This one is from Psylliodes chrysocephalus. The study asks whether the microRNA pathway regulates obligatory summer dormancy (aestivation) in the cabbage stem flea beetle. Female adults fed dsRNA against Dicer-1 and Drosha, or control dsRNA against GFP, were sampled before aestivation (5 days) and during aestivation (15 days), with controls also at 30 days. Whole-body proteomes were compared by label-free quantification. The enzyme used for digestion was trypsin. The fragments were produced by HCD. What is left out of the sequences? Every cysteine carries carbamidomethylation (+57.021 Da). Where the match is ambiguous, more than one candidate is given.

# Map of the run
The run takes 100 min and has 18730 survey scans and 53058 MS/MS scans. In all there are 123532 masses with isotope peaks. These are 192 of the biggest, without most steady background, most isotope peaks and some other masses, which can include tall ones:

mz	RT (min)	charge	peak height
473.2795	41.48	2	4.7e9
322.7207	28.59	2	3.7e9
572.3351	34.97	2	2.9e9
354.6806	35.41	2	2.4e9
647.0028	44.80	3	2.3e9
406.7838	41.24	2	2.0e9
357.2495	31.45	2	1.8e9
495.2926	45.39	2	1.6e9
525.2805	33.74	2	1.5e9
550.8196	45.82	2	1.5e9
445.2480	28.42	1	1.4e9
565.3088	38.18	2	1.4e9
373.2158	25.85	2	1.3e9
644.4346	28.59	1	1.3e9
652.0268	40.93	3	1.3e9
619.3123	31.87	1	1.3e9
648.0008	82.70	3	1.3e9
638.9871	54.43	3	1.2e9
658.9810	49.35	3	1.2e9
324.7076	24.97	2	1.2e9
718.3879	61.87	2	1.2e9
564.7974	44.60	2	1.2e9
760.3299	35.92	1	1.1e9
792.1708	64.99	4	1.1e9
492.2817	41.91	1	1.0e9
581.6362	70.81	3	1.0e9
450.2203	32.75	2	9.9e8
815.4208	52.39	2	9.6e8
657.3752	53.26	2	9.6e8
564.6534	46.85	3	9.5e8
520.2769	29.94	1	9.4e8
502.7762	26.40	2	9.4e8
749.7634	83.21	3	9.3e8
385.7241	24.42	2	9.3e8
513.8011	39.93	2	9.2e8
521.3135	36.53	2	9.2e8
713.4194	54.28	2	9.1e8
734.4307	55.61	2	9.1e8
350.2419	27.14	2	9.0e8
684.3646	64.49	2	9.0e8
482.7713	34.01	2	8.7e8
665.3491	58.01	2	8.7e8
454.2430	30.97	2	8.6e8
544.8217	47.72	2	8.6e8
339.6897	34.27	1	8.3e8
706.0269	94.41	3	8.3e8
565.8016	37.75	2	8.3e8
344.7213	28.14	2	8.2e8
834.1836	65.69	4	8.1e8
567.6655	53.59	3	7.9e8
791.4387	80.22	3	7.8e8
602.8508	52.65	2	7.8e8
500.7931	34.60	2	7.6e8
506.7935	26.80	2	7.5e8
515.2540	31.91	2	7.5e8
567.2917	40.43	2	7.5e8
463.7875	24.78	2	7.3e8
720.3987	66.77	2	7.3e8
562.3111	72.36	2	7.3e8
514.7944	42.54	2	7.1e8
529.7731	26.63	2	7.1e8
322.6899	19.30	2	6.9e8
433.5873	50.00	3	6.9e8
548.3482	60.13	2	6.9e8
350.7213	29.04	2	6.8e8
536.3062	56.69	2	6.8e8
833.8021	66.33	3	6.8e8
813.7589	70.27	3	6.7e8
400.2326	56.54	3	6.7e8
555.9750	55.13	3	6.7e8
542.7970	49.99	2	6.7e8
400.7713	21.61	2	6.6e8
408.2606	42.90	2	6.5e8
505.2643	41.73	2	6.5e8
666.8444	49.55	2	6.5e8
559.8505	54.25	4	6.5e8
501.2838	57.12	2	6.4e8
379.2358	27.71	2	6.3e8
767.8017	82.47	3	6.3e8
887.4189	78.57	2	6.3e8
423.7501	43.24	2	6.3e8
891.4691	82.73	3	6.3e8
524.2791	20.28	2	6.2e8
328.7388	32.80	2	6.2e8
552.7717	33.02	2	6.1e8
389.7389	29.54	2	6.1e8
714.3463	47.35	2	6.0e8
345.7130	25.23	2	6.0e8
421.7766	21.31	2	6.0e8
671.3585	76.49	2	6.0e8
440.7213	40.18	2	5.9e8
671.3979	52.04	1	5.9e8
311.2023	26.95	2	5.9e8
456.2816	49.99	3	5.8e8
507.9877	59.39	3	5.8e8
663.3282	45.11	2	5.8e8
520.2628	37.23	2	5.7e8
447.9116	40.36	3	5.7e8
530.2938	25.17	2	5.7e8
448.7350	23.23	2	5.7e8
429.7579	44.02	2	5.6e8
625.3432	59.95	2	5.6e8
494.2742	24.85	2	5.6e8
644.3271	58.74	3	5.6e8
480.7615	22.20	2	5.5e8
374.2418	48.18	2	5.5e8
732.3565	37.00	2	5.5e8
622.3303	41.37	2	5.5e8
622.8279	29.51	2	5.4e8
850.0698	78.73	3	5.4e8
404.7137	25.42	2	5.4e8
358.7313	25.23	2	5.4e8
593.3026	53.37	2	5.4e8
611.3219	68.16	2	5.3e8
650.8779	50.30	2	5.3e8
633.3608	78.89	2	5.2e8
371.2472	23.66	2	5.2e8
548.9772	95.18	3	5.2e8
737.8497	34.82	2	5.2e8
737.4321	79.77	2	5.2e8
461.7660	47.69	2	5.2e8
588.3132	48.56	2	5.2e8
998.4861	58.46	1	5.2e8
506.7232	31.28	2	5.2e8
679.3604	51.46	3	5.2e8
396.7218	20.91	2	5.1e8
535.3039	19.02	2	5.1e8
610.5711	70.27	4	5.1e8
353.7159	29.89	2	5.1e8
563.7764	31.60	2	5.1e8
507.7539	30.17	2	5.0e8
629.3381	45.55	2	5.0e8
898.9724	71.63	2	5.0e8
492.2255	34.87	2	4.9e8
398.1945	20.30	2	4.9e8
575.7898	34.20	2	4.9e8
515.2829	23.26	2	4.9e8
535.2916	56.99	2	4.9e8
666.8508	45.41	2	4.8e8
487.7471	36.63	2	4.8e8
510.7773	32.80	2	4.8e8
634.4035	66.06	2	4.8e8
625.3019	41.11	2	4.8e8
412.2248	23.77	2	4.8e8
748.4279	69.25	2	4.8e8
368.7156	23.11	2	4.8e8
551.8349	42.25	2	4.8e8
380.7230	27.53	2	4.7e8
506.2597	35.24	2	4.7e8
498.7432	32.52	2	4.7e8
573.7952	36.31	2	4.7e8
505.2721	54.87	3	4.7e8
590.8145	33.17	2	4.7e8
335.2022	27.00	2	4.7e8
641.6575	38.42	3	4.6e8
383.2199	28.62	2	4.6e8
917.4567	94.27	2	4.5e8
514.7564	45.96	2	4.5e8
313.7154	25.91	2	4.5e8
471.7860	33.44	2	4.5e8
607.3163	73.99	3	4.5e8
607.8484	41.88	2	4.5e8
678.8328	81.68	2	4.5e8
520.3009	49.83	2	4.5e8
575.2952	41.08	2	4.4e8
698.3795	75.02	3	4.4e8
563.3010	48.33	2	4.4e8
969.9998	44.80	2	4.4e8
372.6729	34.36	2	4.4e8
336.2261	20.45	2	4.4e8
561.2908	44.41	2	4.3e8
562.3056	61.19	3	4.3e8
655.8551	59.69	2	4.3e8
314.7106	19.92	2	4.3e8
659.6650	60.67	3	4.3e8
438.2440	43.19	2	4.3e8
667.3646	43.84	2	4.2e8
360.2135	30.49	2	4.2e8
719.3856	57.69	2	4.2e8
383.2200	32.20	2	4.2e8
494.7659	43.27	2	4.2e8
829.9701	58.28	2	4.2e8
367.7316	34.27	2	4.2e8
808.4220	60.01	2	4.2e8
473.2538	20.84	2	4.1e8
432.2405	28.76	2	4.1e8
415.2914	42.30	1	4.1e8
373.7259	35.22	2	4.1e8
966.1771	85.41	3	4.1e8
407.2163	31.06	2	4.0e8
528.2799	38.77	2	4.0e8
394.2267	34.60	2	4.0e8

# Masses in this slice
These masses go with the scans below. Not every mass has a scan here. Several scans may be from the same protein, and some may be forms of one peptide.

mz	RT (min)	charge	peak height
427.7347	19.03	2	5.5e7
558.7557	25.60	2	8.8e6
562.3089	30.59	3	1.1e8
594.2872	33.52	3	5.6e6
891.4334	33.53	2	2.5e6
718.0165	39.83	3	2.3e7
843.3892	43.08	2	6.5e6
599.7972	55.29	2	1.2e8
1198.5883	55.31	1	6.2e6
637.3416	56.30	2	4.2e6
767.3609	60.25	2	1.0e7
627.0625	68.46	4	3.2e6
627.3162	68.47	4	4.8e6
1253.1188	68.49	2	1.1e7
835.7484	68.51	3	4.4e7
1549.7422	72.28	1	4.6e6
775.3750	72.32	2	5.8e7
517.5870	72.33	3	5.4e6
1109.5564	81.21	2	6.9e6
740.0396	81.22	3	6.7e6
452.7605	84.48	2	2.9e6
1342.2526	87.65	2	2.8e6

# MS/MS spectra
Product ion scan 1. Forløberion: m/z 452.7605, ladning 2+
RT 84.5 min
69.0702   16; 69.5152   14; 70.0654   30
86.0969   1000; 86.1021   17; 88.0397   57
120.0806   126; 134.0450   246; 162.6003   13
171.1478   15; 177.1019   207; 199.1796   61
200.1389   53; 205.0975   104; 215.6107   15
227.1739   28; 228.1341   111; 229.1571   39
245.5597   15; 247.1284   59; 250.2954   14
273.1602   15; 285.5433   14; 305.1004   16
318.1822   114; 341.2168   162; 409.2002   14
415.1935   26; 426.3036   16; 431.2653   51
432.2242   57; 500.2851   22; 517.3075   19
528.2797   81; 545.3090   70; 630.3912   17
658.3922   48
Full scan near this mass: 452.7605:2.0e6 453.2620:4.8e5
Annotated peaks: [(134.05, "y1 +D"), (247.13, "y2 +I"), (205.10, "b2 +GF"), (318.18, "b3 +L"), (431.27, "b4 +I"), (545.31, "b5 +N"), (658.39, "b6 +L"), (528.28, "b5-NH3"), (177.10, "a2"), (199.18, "internal-LI-CO"), (200.14, "internal-IN-CO"), (227.17, "internal-LI"), (228.13, "internal-IN"), (341.22, "internal-LIN"), (86.10, "Imm-L/I"), (88.04, "Imm-D"), (120.08, "Imm-F")]
Match: GFLINLID, 0.99

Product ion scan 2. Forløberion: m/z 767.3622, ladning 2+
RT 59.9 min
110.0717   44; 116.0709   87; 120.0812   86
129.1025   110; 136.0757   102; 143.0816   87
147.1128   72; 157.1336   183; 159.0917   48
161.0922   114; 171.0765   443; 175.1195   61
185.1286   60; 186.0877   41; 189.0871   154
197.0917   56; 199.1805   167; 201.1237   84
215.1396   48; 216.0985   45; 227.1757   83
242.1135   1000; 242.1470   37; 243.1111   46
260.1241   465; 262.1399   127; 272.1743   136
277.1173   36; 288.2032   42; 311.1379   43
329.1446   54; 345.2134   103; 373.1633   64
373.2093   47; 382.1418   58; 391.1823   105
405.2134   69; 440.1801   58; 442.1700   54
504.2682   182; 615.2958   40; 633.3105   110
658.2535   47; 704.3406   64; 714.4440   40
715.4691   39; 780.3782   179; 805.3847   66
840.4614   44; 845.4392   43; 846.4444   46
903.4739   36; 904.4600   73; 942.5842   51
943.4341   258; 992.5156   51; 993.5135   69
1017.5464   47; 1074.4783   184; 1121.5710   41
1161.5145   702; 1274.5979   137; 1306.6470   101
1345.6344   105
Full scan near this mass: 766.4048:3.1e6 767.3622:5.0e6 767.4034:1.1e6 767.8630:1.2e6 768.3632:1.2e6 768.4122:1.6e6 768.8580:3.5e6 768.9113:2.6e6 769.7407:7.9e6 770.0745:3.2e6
Annotated peaks: [(147.11, "y1 +K"), (262.14, "y2 +D"), (391.18, "y3 +E"), (504.27, "y4 +L"), (633.31, "y5 +E"), (780.38, "y6 +F"), (943.43, "y7 +Y"), (1074.48, "y8 +M"), (1161.51, "y9 +S"), (1274.60, "y10 +I"), (1345.63, "y11 +A"), (189.09, "b2 +ST"), (260.12, "b3 +A"), (373.21, "b4 +I"), (129.10, "y1-H2O"), (615.30, "y5-H2O"), (171.08, "b2-H2O"), (242.11, "b3-H2O"), (161.09, "a2"), (345.21, "a4"), (157.13, "internal-AI-CO"), (185.13, "internal-AI"), (201.12, "internal-IS"), (277.12, "internal-FE"), (311.14, "internal-YF"), (382.14, "internal-SMY"), (440.18, "internal-YFE"), (120.08, "Imm-F"), (136.08, "Imm-Y")]
Match: STAISMYFELEDK, 0.99

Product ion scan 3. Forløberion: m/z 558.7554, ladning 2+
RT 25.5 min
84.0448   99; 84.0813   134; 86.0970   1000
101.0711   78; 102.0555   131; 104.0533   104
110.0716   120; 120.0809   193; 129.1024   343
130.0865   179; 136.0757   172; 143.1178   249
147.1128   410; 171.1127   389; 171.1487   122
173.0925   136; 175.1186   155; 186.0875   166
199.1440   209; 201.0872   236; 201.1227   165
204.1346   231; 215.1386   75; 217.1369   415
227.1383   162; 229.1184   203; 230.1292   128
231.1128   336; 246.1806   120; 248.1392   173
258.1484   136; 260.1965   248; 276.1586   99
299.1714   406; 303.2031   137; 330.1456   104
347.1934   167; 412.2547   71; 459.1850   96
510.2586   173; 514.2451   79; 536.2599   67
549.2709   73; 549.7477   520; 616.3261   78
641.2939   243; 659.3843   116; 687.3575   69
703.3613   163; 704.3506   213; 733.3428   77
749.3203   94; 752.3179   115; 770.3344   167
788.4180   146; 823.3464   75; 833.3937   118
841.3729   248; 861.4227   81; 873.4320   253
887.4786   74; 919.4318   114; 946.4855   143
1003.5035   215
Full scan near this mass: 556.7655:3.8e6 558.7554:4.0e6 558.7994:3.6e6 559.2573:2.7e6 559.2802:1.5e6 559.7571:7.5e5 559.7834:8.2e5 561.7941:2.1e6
Annotated peaks: [(147.11, "y1 +K"), (276.16, "y2 +E"), (347.19, "y3 +A"), (510.26, "y4 +Y"), (641.29, "y5 +M"), (770.33, "y6 +E"), (841.37, "y7 +A"), (129.10, "y1-H2O"), (130.09, "y1-NH3"), (258.15, "y2-H2O"), (330.15, "b3-NH3"), (459.19, "b4-NH3"), (752.32, "b6-H2O"), (823.35, "b7-H2O"), (101.07, "a1"), (248.14, "a2"), (549.75, "prec-H2O^2+"), (84.04, "Imm-E-H2O"), (84.08, "Imm-K-NH3"), (102.06, "Imm-E"), (104.05, "Imm-M"), (120.08, "Imm-F"), (136.08, "Imm-Y")]
Match: QFAEMYAEK, 0.99

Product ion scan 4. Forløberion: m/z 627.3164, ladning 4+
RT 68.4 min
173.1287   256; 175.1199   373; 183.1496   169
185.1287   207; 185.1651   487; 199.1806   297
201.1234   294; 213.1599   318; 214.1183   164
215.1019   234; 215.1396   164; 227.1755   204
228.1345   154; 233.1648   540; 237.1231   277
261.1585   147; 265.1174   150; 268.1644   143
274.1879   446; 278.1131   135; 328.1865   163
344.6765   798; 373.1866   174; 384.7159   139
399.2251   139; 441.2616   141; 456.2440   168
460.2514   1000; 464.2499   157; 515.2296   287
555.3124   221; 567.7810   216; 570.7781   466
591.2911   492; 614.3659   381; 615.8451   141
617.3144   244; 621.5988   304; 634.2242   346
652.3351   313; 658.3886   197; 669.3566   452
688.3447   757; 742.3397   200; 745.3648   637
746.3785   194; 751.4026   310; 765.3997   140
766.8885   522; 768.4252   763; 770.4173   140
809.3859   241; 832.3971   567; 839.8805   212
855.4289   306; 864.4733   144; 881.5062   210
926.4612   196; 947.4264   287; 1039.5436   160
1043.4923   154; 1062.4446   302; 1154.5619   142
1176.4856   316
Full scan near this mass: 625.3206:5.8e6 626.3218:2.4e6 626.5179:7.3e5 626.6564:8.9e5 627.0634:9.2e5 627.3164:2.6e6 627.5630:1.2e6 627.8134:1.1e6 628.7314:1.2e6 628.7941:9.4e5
Annotated peaks: [(175.12, "y1 +R"), (274.19, "y2 +V"), (460.25, "y4 +GE"), (591.29, "y5 +M"), (688.34, "y6 +P"), (344.68, "y6^2+"), (745.36, "y7 +G"), (373.19, "y7^2+"), (832.40, "y8 +S"), (947.43, "y9 +D"), (1062.44, "y10 +D"), (1176.49, "y11 +N"), (213.16, "b2 +IV"), (456.24, "b4 +EN"), (555.31, "b5 +V"), (669.36, "b6 +N"), (768.43, "b7 +V"), (881.51, "b8 +I"), (652.34, "b6-NH3"), (751.40, "b7-NH3"), (864.47, "b8-NH3"), (185.17, "a2"), (185.13, "internal-IA"), (199.18, "internal-II-CO"), (214.12, "internal-NV"), (227.18, "internal-II"), (237.12, "internal-TY-CO"), (265.12, "internal-TY"), (278.11, "internal-YN")]
Match: IVENVNVIIATYNDDSGPMGEVR as its M+1 isotope, 0.98

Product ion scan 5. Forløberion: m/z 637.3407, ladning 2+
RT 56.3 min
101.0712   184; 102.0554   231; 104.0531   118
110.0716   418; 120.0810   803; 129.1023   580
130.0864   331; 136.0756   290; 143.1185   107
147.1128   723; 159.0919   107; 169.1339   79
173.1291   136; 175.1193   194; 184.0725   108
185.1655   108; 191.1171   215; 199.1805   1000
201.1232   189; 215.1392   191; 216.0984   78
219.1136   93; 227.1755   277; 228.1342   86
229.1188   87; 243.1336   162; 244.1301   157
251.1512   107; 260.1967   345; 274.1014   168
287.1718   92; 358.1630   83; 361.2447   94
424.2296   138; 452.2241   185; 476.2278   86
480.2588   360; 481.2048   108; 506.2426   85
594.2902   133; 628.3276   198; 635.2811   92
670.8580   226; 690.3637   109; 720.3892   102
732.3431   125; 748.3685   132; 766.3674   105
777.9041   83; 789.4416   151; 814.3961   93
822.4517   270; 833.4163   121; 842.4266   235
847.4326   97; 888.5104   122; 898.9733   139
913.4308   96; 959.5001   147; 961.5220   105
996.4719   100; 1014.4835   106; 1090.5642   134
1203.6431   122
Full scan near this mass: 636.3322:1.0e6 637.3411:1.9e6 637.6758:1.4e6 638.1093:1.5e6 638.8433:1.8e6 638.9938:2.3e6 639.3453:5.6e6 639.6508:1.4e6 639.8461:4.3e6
Annotated peaks: [(147.11, "y1 +K"), (260.20, "y2 +L"), (361.24, "y3 +T"), (822.45, "y7"), (480.26, "y8^2+ +H"), (452.22, "b5"), (766.37, "b8 +GWA"), (913.43, "b9 +F"), (1014.48, "b10 +T"), (129.10, "y1-H2O"), (130.09, "y1-NH3"), (184.07, "b3-H2O"), (996.47, "b10-H2O"), (424.23, "a5"), (628.33, "prec-H2O^2+"), (506.24, "internal-WAFT"), (110.07, "Imm-H"), (120.08, "Imm-F"), (159.09, "Imm-W")]
Match: GSGLHGWAFTLK, 0.99

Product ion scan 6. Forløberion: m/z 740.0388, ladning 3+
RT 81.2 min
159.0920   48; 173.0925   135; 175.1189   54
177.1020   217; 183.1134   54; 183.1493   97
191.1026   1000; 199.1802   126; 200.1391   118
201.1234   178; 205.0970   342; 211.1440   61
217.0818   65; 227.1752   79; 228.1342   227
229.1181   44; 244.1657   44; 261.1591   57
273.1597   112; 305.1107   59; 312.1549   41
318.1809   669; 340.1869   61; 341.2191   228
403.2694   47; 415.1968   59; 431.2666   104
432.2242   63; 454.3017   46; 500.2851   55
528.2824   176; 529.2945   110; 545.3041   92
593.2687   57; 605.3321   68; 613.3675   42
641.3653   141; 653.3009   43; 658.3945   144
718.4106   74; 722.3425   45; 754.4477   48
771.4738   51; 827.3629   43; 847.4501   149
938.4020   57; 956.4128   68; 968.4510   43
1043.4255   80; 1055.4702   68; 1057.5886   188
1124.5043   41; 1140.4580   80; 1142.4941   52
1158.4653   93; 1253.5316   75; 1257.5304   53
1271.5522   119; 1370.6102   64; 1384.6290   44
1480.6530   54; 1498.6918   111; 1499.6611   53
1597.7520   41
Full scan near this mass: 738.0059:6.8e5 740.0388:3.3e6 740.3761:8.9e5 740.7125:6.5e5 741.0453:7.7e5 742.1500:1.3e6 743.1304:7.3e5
Compared with scan 1, this peptide measures about 1313.59 Da heavier. Recurring here: that scan's b2, b3, b4, b5 and b6.
Annotated peaks: [(191.10, "y2 +TA"), (593.27, "y6"), (205.10, "b2 +GF"), (318.18, "b3 +L"), (431.27, "b4 +I"), (545.30, "b5 +N"), (658.39, "b6 +L"), (771.47, "b7 +I"), (173.09, "y2-H2O"), (722.34, "y7-H2O"), (528.28, "b5-NH3"), (641.37, "b6-NH3"), (754.45, "b7-NH3"), (177.10, "a2"), (403.27, "a4"), (183.11, "internal-VT-H2O"), (199.18, "internal-LI-CO"), (200.14, "internal-IN-CO"), (201.12, "internal-VT"), (217.08, "internal-SE"), (227.18, "internal-LI"), (228.13, "internal-IN"), (229.12, "internal-ID"), (261.16, "internal-FL"), (341.22, "internal-LIN"), (454.30, "internal-LINL"), (653.30, "internal-PGHVDF")]
Match: GFLINLIDSPGHVDFSSEVTA, 0.90

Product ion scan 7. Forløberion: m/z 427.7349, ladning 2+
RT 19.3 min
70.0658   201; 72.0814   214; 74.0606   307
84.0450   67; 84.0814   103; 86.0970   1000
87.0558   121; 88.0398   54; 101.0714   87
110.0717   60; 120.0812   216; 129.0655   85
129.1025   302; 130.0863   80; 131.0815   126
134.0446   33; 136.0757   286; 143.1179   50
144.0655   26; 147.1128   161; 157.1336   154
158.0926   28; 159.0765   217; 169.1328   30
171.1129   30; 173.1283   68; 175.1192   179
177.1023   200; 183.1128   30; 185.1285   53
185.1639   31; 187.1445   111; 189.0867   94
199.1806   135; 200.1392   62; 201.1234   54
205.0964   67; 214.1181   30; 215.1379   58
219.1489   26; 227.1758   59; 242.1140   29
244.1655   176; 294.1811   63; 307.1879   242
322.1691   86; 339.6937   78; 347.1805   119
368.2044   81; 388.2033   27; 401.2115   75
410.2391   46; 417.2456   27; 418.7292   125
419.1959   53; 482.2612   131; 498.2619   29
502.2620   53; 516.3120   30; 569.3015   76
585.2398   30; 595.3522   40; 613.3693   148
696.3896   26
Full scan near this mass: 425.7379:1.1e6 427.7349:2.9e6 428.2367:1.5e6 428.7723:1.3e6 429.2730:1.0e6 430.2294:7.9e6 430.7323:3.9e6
Annotated peaks: [(147.11, "y1 +K"), (294.18, "y2 +F"), (482.26, "y4 +ST"), (696.39, "y6 +TI"), (159.08, "b2 +TG"), (129.10, "y1-H2O"), (130.09, "y1-NH3"), (339.69, "y6-H2O^2+"), (368.20, "y7-H2O^2+"), (242.11, "b3-H2O"), (74.06, "a1"), (131.08, "a2"), (418.73, "prec-H2O^2+"), (84.08, "Imm-K-NH3"), (86.10, "Imm-L/I"), (120.08, "Imm-F")]
Match: TGTISTFK, 0.99

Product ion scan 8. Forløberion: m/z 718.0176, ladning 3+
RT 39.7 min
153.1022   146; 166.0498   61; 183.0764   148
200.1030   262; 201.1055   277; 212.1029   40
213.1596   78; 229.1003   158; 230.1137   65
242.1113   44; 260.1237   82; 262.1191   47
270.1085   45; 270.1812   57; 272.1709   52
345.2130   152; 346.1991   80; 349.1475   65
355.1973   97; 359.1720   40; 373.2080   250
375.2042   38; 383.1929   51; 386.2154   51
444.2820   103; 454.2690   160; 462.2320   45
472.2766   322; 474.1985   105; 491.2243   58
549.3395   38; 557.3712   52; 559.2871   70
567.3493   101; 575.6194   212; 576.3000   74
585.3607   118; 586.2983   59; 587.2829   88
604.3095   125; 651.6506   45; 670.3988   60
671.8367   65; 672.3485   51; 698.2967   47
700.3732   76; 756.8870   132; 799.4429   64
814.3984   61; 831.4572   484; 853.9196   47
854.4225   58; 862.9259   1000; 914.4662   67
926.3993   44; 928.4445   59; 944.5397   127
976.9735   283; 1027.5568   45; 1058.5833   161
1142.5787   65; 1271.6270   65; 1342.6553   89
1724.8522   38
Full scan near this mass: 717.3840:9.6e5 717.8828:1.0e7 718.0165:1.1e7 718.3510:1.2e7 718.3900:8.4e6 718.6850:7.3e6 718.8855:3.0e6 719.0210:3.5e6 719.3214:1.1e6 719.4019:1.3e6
Annotated peaks: [(272.17, "y2 +PR"), (386.22, "y3 +N"), (670.40, "y6 +GKV"), (799.44, "y7 +E"), (914.47, "y8 +D"), (1027.56, "y9 +I"), (1142.58, "y10 +D"), (1271.63, "y11 +E"), (1342.66, "y12 +A"), (671.84, "y12^2+"), (756.89, "y14^2+ +GL"), (814.40, "y15^2+ +D"), (1724.85, "y16 +P"), (862.93, "y16^2+"), (928.44, "y17^2+ +M"), (976.97, "y18^2+ +P"), (651.65, "y18^3+"), (200.10, "b2 +AQ"), (853.92, "y16-H2O^2+"), (854.42, "y16-NH3^2+"), (183.08, "b2-NH3"), (270.11, "internal-PDG"), (383.19, "internal-PDGL")]
Match: AQPMPDGLAEDIDEGKVNPR, 0.99

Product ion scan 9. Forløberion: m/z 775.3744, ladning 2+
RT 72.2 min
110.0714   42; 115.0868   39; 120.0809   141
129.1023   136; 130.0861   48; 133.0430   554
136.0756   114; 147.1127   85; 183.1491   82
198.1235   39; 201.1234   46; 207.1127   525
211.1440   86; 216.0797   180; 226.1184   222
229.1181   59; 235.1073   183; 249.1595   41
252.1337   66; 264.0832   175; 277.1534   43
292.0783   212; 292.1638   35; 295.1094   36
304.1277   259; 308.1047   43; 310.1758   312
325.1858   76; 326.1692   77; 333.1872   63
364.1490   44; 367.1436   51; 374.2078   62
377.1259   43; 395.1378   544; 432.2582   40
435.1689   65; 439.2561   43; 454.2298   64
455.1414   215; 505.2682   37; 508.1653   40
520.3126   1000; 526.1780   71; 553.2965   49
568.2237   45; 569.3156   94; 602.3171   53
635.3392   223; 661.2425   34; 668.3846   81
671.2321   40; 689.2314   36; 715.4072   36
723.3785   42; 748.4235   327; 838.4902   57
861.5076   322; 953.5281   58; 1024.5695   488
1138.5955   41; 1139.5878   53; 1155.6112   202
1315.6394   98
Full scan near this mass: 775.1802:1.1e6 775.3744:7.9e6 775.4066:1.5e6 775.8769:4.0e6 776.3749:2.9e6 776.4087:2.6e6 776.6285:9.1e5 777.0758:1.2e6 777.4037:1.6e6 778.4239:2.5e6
Annotated peaks: [(147.11, "y1 +K"), (310.18, "y2 +Y"), (520.31, "y4 +PI"), (635.34, "y5 +D"), (748.42, "y6 +L"), (861.51, "y7 +I"), (1024.57, "y8 +Y"), (1155.61, "y9 +M"), (1315.64, "y10 +C"), (235.11, "b2 +SF"), (395.14, "b3 +C"), (526.18, "b4 +M"), (129.10, "y1-H2O"), (130.09, "y1-NH3"), (292.16, "y2-H2O"), (377.13, "b3-H2O"), (508.17, "b4-H2O"), (671.23, "b5-H2O"), (207.11, "a2"), (367.14, "a3"), (183.15, "internal-PI-CO"), (201.12, "internal-LD-CO"), (211.14, "internal-PI"), (229.12, "internal-LD"), (249.16, "internal-YI-CO"), (264.08, "internal-CM-CO"), (277.15, "internal-YI"), (292.08, "internal-CM"), (295.11, "internal-MY"), (308.10, "internal-FC"), (326.17, "internal-LDP"), (374.21, "internal-PIY"), (439.26, "internal-ILDP"), (455.14, "internal-CMY"), (505.27, "internal-YILD"), (568.22, "internal-CMYI"), (120.08, "Imm-F"), (133.04, "Imm-C(cam)"), (136.08, "Imm-Y")]
Match: SFCMYILDPIYK, 0.99

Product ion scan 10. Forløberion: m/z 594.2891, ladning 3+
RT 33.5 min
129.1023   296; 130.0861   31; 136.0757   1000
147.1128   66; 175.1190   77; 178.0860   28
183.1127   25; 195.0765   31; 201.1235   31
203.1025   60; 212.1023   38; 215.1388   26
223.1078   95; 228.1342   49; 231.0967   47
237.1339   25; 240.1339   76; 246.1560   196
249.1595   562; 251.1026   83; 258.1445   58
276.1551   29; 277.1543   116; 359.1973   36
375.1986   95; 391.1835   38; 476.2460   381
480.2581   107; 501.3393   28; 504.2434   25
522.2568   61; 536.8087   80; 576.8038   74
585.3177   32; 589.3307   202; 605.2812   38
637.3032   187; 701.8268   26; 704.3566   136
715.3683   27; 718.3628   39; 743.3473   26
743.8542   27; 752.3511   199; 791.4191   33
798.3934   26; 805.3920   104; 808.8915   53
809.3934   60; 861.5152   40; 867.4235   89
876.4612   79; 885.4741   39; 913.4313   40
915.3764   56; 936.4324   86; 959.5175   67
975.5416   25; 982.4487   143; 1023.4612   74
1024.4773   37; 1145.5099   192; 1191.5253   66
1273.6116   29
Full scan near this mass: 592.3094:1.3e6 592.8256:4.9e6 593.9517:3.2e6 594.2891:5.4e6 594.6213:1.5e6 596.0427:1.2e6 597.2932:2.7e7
Annotated peaks: [(175.12, "y1 +R"), (246.16, "y2 +A"), (375.20, "y3 +E"), (476.25, "y4 +T"), (589.33, "y5 +I"), (704.36, "y6 +D"), (867.42, "y7 +Y"), (982.45, "y8 +D"), (1145.51, "y9 +Y"), (1273.61, "y10 +K"), (637.30, "y10^2+"), (701.83, "y11^2+ +E"), (752.35, "y12^2+ +T"), (808.89, "y13^2+ +L"), (277.15, "b2 +YL"), (913.43, "b7"), (1191.53, "b9 +YD"), (743.35, "y12-H2O^2+"), (249.16, "a2"), (203.10, "internal-TE-CO"), (215.14, "internal-LT"), (231.10, "internal-TE"), (240.13, "internal-EK-H2O"), (258.14, "internal-EK"), (522.26, "internal-TEKY"), (136.08, "Imm-Y"), (743.85, "y12-H2O^2+ iso1"), (809.39, "y13^2+ iso1")]
Match: YLTEKYDYDITEAR as its M+1 isotope, 0.99

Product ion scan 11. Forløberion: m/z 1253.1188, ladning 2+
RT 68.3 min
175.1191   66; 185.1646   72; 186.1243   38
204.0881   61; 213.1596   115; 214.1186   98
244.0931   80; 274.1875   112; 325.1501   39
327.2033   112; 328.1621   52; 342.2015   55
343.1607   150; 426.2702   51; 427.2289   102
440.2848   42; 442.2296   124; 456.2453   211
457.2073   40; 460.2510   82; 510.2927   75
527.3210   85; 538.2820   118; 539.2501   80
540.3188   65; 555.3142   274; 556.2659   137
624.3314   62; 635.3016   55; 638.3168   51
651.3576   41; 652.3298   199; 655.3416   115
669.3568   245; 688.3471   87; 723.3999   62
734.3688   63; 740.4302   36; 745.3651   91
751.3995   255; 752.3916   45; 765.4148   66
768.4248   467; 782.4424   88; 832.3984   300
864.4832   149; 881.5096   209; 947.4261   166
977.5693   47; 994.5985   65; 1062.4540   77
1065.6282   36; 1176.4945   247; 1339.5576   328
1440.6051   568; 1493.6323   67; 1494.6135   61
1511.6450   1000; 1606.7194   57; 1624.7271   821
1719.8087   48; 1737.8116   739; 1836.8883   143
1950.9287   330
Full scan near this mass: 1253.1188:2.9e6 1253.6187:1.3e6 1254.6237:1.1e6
Annotated peaks: [(175.12, "y1 +R"), (274.19, "y2 +V"), (460.25, "y4 +GE"), (688.35, "y6 +PM"), (745.37, "y7 +G"), (832.40, "y8 +S"), (947.43, "y9 +D"), (1062.45, "y10 +D"), (1176.49, "y11 +N"), (1339.56, "y12 +Y"), (1440.61, "y13 +T"), (1511.65, "y14 +A"), (1624.73, "y15 +I"), (1737.81, "y16 +I"), (1836.89, "y17 +V"), (1950.93, "y18 +N"), (213.16, "b2 +IV"), (342.20, "b3 +E"), (456.25, "b4 +N"), (555.31, "b5 +V"), (669.36, "b6 +N"), (768.42, "b7 +V"), (881.51, "b8 +I"), (994.60, "b9 +I"), (1065.63, "b10 +A"), (1493.63, "y14-H2O"), (1494.61, "y14-NH3"), (1606.72, "y15-H2O"), (1719.81, "y16-H2O"), (538.28, "b5-NH3"), (652.33, "b6-NH3"), (751.40, "b7-NH3"), (864.48, "b8-NH3"), (977.57, "b9-NH3"), (185.16, "a2"), (527.32, "a5"), (740.43, "a7"), (186.12, "internal-NV-CO"), (214.12, "internal-NV"), (244.09, "internal-EN"), (325.15, "internal-VEN-H2O"), (327.20, "internal-NVI"), (328.16, "internal-NVN"), (343.16, "internal-VEN"), (426.27, "internal-VNVI"), (427.23, "internal-NVNV"), (440.28, "internal-NVII"), (442.23, "internal-VENV"), (457.21, "internal-ENVN")]
Match: IVENVNVIIATYNDDSGPMGEVR, 0.99

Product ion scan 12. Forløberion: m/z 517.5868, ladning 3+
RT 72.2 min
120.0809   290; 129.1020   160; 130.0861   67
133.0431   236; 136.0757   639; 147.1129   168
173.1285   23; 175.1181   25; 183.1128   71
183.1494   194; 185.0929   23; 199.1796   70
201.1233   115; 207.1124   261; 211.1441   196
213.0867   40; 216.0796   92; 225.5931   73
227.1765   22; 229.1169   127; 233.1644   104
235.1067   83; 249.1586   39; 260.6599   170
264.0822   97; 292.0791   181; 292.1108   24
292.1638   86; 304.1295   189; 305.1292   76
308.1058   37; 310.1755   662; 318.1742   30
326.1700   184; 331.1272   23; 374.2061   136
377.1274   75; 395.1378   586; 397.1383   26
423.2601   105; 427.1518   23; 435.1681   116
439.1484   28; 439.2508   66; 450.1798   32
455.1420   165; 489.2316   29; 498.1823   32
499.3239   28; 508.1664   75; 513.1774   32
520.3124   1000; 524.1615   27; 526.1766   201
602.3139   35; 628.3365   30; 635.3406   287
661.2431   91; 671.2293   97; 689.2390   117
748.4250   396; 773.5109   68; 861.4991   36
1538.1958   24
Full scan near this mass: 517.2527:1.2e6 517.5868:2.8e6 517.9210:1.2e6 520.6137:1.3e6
Annotated peaks: [(147.11, "y1 +K"), (310.18, "y2 +Y"), (423.26, "y3 +I"), (520.31, "y4 +P"), (260.66, "y4^2+"), (635.34, "y5 +D"), (318.17, "y5^2+"), (748.43, "y6 +L"), (861.50, "y7 +I"), (235.11, "b2 +SF"), (395.14, "b3 +C"), (526.18, "b4 +M"), (689.24, "b5 +Y"), (129.10, "y1-H2O"), (130.09, "y1-NH3"), (292.16, "y2-H2O"), (377.13, "b3-H2O"), (508.17, "b4-H2O"), (671.23, "b5-H2O"), (207.11, "a2"), (498.18, "a4"), (661.24, "a5"), (183.15, "internal-PI-CO"), (185.09, "internal-DP-CO"), (199.18, "internal-IL-CO"), (201.12, "internal-LD-CO"), (211.14, "internal-PI"), (213.09, "internal-DP"), (227.18, "internal-IL"), (229.12, "internal-LD"), (264.08, "internal-CM-CO"), (292.08, "internal-CM"), (308.11, "internal-FC"), (326.17, "internal-LDP"), (374.21, "internal-PIY"), (439.15, "internal-FCM"), (455.14, "internal-CMY"), (489.23, "internal-DPIY"), (120.08, "Imm-F"), (133.04, "Imm-C(cam)"), (136.08, "Imm-Y")]
Match: SFCMYILDPIYK as its M+1 isotope, 0.99

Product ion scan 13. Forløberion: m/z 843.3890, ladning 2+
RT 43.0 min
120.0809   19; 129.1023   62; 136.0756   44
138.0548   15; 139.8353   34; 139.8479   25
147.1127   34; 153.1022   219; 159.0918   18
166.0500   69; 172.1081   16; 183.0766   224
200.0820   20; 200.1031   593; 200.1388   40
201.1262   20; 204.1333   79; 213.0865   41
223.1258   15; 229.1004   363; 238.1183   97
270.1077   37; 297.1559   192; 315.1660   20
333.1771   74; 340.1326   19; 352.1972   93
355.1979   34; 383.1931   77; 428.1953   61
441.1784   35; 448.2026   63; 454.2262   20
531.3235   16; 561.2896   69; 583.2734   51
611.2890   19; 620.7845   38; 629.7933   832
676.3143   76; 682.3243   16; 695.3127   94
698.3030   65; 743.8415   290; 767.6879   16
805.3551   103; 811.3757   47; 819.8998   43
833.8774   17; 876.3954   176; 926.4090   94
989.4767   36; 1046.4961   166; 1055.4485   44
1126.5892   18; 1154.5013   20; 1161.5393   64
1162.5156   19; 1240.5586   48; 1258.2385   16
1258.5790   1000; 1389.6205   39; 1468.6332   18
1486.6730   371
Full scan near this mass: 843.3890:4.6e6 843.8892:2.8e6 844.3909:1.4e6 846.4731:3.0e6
Compared with scan 8, the neutral mass is about 466.27 Da lighter. Shared peaks include that scan's b2. Moved by the same mass: scan 8's y6 to 204.13 (y2 here), y7 to 333.18 (y3 here), y8 to 448.20 (y4 here), y9 to 561.29 (y5 here), y10 to 676.31 (y6 here).
Annotated peaks: [(147.11, "y1 +K"), (204.13, "y2 +G"), (333.18, "y3 +E"), (448.20, "y4 +D"), (561.29, "y5 +I"), (676.31, "y6 +D"), (805.36, "y7 +E"), (876.40, "y8 +A"), (989.48, "y9 +L"), (1046.50, "y10 +G"), (1258.58, "y12 +PD"), (629.79, "y12^2+"), (1389.62, "y13 +M"), (695.31, "y13^2+"), (1486.67, "y14 +P"), (743.84, "y14^2+"), (200.10, "b2 +AQ"), (297.16, "b3 +P"), (428.20, "b4 +M"), (129.10, "y1-H2O"), (315.17, "y3-H2O"), (1240.56, "y12-H2O"), (620.78, "y12-H2O^2+"), (183.08, "b2-NH3"), (172.11, "a2"), (213.09, "internal-PD"), (229.10, "internal-PM"), (270.11, "internal-PDG"), (383.19, "internal-PDGL"), (441.18, "internal-PMPD"), (454.23, "internal-PDGLA"), (583.27, "internal-PDGLAE"), (611.29, "internal-PMPDGL")]
Match: AQPMPDGLAEDIDEGK, 0.99

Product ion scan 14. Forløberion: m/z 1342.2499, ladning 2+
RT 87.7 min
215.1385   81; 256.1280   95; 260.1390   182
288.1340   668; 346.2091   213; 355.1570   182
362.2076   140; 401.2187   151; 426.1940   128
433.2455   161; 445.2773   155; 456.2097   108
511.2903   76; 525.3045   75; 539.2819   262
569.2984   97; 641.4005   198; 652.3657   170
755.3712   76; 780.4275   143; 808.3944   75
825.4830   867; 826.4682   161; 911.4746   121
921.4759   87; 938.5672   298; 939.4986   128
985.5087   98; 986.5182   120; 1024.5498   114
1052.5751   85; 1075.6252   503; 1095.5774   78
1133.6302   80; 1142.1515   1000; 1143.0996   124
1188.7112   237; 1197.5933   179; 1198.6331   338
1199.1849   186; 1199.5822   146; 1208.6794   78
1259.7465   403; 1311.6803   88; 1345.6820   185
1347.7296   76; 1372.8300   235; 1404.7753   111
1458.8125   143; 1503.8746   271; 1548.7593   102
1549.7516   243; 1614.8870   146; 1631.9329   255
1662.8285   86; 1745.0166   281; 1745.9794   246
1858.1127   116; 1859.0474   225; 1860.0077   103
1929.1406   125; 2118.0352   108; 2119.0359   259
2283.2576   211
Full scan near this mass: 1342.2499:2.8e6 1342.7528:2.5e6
Annotated peaks: [(346.21, "y3 +AQK"), (445.28, "y4 +V"), (641.40, "y6 +PV"), (825.48, "y8 +PS"), (938.57, "y9 +L"), (1075.63, "y10 +H"), (1188.71, "y11 +I"), (1259.75, "y12 +A"), (1372.83, "y13 +I"), (1503.87, "y14 +M"), (1631.93, "y15 +Q"), (1745.02, "y16 +L"), (1858.11, "y17 +L"), (1929.14, "y18 +A"), (1142.15, "y22^2+"), (288.13, "b2 +TW"), (401.22, "b3 +L"), (755.37, "b7"), (939.50, "b9 +AL"), (1052.58, "b10 +L"), (1311.68, "b12 +QM"), (1859.05, "b17"), (1133.63, "y22-NH3^2+"), (808.39, "b8-H2O"), (921.48, "b9-H2O"), (260.14, "a2"), (539.28, "internal-PAGEAL")]
Match: TWLPAGEALLQMIAIHLPSPVVAQK, 0.99

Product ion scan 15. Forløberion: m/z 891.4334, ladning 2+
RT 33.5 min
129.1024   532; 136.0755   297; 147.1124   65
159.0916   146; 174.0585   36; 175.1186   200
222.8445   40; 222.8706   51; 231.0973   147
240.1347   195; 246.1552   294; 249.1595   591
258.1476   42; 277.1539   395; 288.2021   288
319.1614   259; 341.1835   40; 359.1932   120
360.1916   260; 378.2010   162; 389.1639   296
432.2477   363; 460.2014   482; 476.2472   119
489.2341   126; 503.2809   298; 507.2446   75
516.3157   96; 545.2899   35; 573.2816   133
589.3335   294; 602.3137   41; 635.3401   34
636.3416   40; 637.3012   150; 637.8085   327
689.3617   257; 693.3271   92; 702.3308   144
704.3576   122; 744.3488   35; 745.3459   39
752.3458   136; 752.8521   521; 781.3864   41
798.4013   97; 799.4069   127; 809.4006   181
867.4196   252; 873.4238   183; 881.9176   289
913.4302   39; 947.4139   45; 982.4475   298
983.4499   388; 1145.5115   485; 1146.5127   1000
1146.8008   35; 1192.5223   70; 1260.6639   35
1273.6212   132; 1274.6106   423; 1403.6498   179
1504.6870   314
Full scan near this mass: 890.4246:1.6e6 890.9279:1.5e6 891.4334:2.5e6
Annotated peaks: [(175.12, "y1 +R"), (246.16, "y2 +A"), (476.25, "y4 +TE"), (589.33, "y5 +I"), (704.36, "y6 +D"), (867.42, "y7 +Y"), (982.45, "y8 +D"), (1145.51, "y9 +Y"), (637.30, "y10^2+ +K"), (752.35, "y12^2+ +TE"), (277.15, "b2 +YL"), (378.20, "b3 +T"), (507.24, "b4 +E"), (635.34, "b5 +K"), (798.40, "b6 +Y"), (913.43, "b7 +D"), (360.19, "b3-H2O"), (489.23, "b4-H2O"), (249.16, "a2"), (881.92, "prec-NH3^2+"), (341.18, "internal-TEK-H2O"), (359.19, "internal-TEK"), (136.08, "Imm-Y"), (636.34, "b5 iso1"), (637.81, "y10^2+ iso1"), (752.85, "y12^2+ iso1"), (799.41, "b6 iso1"), (983.45, "y8 iso1"), (1146.51, "y9 iso1")]
Match: YLTEKYDYDITEAR as its M+2 isotope, 0.99

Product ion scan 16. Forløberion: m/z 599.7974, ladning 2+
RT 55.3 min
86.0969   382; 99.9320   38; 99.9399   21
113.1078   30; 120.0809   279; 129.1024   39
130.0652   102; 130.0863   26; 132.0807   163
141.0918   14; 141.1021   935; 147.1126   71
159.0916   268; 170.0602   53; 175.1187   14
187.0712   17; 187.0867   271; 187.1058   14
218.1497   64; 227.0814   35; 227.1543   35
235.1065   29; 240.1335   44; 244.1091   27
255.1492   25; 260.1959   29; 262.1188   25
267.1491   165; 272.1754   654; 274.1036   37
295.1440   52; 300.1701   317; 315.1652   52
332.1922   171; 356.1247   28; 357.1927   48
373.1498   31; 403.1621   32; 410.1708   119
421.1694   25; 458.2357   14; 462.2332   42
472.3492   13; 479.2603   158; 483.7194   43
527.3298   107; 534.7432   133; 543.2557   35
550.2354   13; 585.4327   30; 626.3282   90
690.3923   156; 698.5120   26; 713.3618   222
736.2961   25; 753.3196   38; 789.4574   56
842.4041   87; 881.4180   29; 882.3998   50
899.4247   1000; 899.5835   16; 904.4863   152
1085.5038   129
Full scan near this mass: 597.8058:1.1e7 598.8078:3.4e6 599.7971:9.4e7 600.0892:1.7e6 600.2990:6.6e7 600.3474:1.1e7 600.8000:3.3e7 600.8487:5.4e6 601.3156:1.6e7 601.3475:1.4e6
Annotated peaks: [(147.11, "y1 +K"), (218.15, "y2 +A"), (332.19, "y3 +N"), (479.26, "y4 +F"), (626.33, "y5 +F"), (713.36, "y6 +S"), (842.40, "y7 +E"), (899.42, "y8 +G"), (1085.50, "y9 +W"), (543.26, "y9^2+"), (300.17, "b2 +LW"), (357.19, "b3 +G"), (129.10, "y1-H2O"), (130.09, "y1-NH3"), (315.17, "y3-NH3"), (462.23, "y4-NH3"), (881.42, "y8-H2O"), (882.40, "y8-NH3"), (534.74, "y9-NH3^2+"), (272.18, "a2"), (187.07, "internal-GE"), (235.11, "internal-SF"), (244.11, "internal-WG"), (262.12, "internal-FN"), (267.15, "internal-FF-CO"), (274.10, "internal-GES"), (295.14, "internal-FF"), (373.15, "internal-WGE"), (421.17, "internal-GESF"), (86.10, "Imm-L/I"), (120.08, "Imm-F"), (159.09, "Imm-W")]
Match: LWGESFFNAK, 0.99

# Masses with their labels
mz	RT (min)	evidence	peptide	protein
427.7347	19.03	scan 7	TGTISTFK	Tr-type G domain-containing protein (A0A9P0CXX5)
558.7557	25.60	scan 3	QFAEMYAEK	Tr-type G domain-containing protein (A0A9P0CXX5)
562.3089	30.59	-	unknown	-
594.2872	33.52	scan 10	YLTEKYDYDITEAR as its M+1 isotope	Tr-type G domain-containing protein (A0A9P0CXX5)
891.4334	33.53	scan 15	YLTEKYDYDITEAR as its M+2 isotope	Tr-type G domain-containing protein (A0A9P0CXX5)
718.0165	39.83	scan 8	AQPMPDGLAEDIDEGKVNPR	Tr-type G domain-containing protein (A0A9P0CXX5)
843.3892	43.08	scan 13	AQPMPDGLAEDIDEGK	Tr-type G domain-containing protein (A0A9P0CXX5)
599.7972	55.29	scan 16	LWGESFFNAK	Tr-type G domain-containing protein (A0A9P0CXX5)
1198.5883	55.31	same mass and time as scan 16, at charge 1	LWGESFFNAK	Tr-type G domain-containing protein (A0A9P0CXX5)
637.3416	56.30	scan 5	GSGLHGWAFTLK	Tr-type G domain-containing protein (A0A9P0CXX5)
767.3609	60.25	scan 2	STAISMYFELEDK	Tr-type G domain-containing protein (A0A9P0CXX5)
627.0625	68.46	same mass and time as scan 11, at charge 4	IVENVNVIIATYNDDSGPMGEVR	Tr-type G domain-containing protein (A0A9P0CXX5)
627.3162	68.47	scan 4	IVENVNVIIATYNDDSGPMGEVR as its M+1 isotope	Tr-type G domain-containing protein (A0A9P0CXX5)
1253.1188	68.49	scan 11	IVENVNVIIATYNDDSGPMGEVR	Tr-type G domain-containing protein (A0A9P0CXX5)
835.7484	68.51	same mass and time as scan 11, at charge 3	IVENVNVIIATYNDDSGPMGEVR	Tr-type G domain-containing protein (A0A9P0CXX5)
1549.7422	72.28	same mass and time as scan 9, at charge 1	SFCMYILDPIYK	Tr-type G domain-containing protein (A0A9P0CXX5)
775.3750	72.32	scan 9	SFCMYILDPIYK	Tr-type G domain-containing protein (A0A9P0CXX5)
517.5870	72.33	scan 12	SFCMYILDPIYK as its M+1 isotope	Tr-type G domain-containing protein (A0A9P0CXX5)
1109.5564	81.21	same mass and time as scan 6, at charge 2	GFLINLIDSPGHVDFSSEVTA	Tr-type G domain-containing protein (A0A9P0CXX5)
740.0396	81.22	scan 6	GFLINLIDSPGHVDFSSEVTA	Tr-type G domain-containing protein (A0A9P0CXX5)
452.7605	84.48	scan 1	GFLINLID	Tr-type G domain-containing protein (A0A9P0CXX5)
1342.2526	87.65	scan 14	TWLPAGEALLQMIAIHLPSPVVAQK	Tr-type G domain-containing protein (A0A9P0CXX5)

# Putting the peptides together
- Scans 1, 2, 3, 4, 5, 6, 7, 8, 9, 10, 11, 12, 13, 14, 15 and 16: 13 peptides of Tr-type G domain-containing protein (PSYICH_LOCUS7220, A0A9P0CXX5). These scans cover residues 72-84, 101-121, 185-207, 218-238, 250-259, 274-285, 328-352, 468-475, 592-611 and 620-633 of its 844 residues.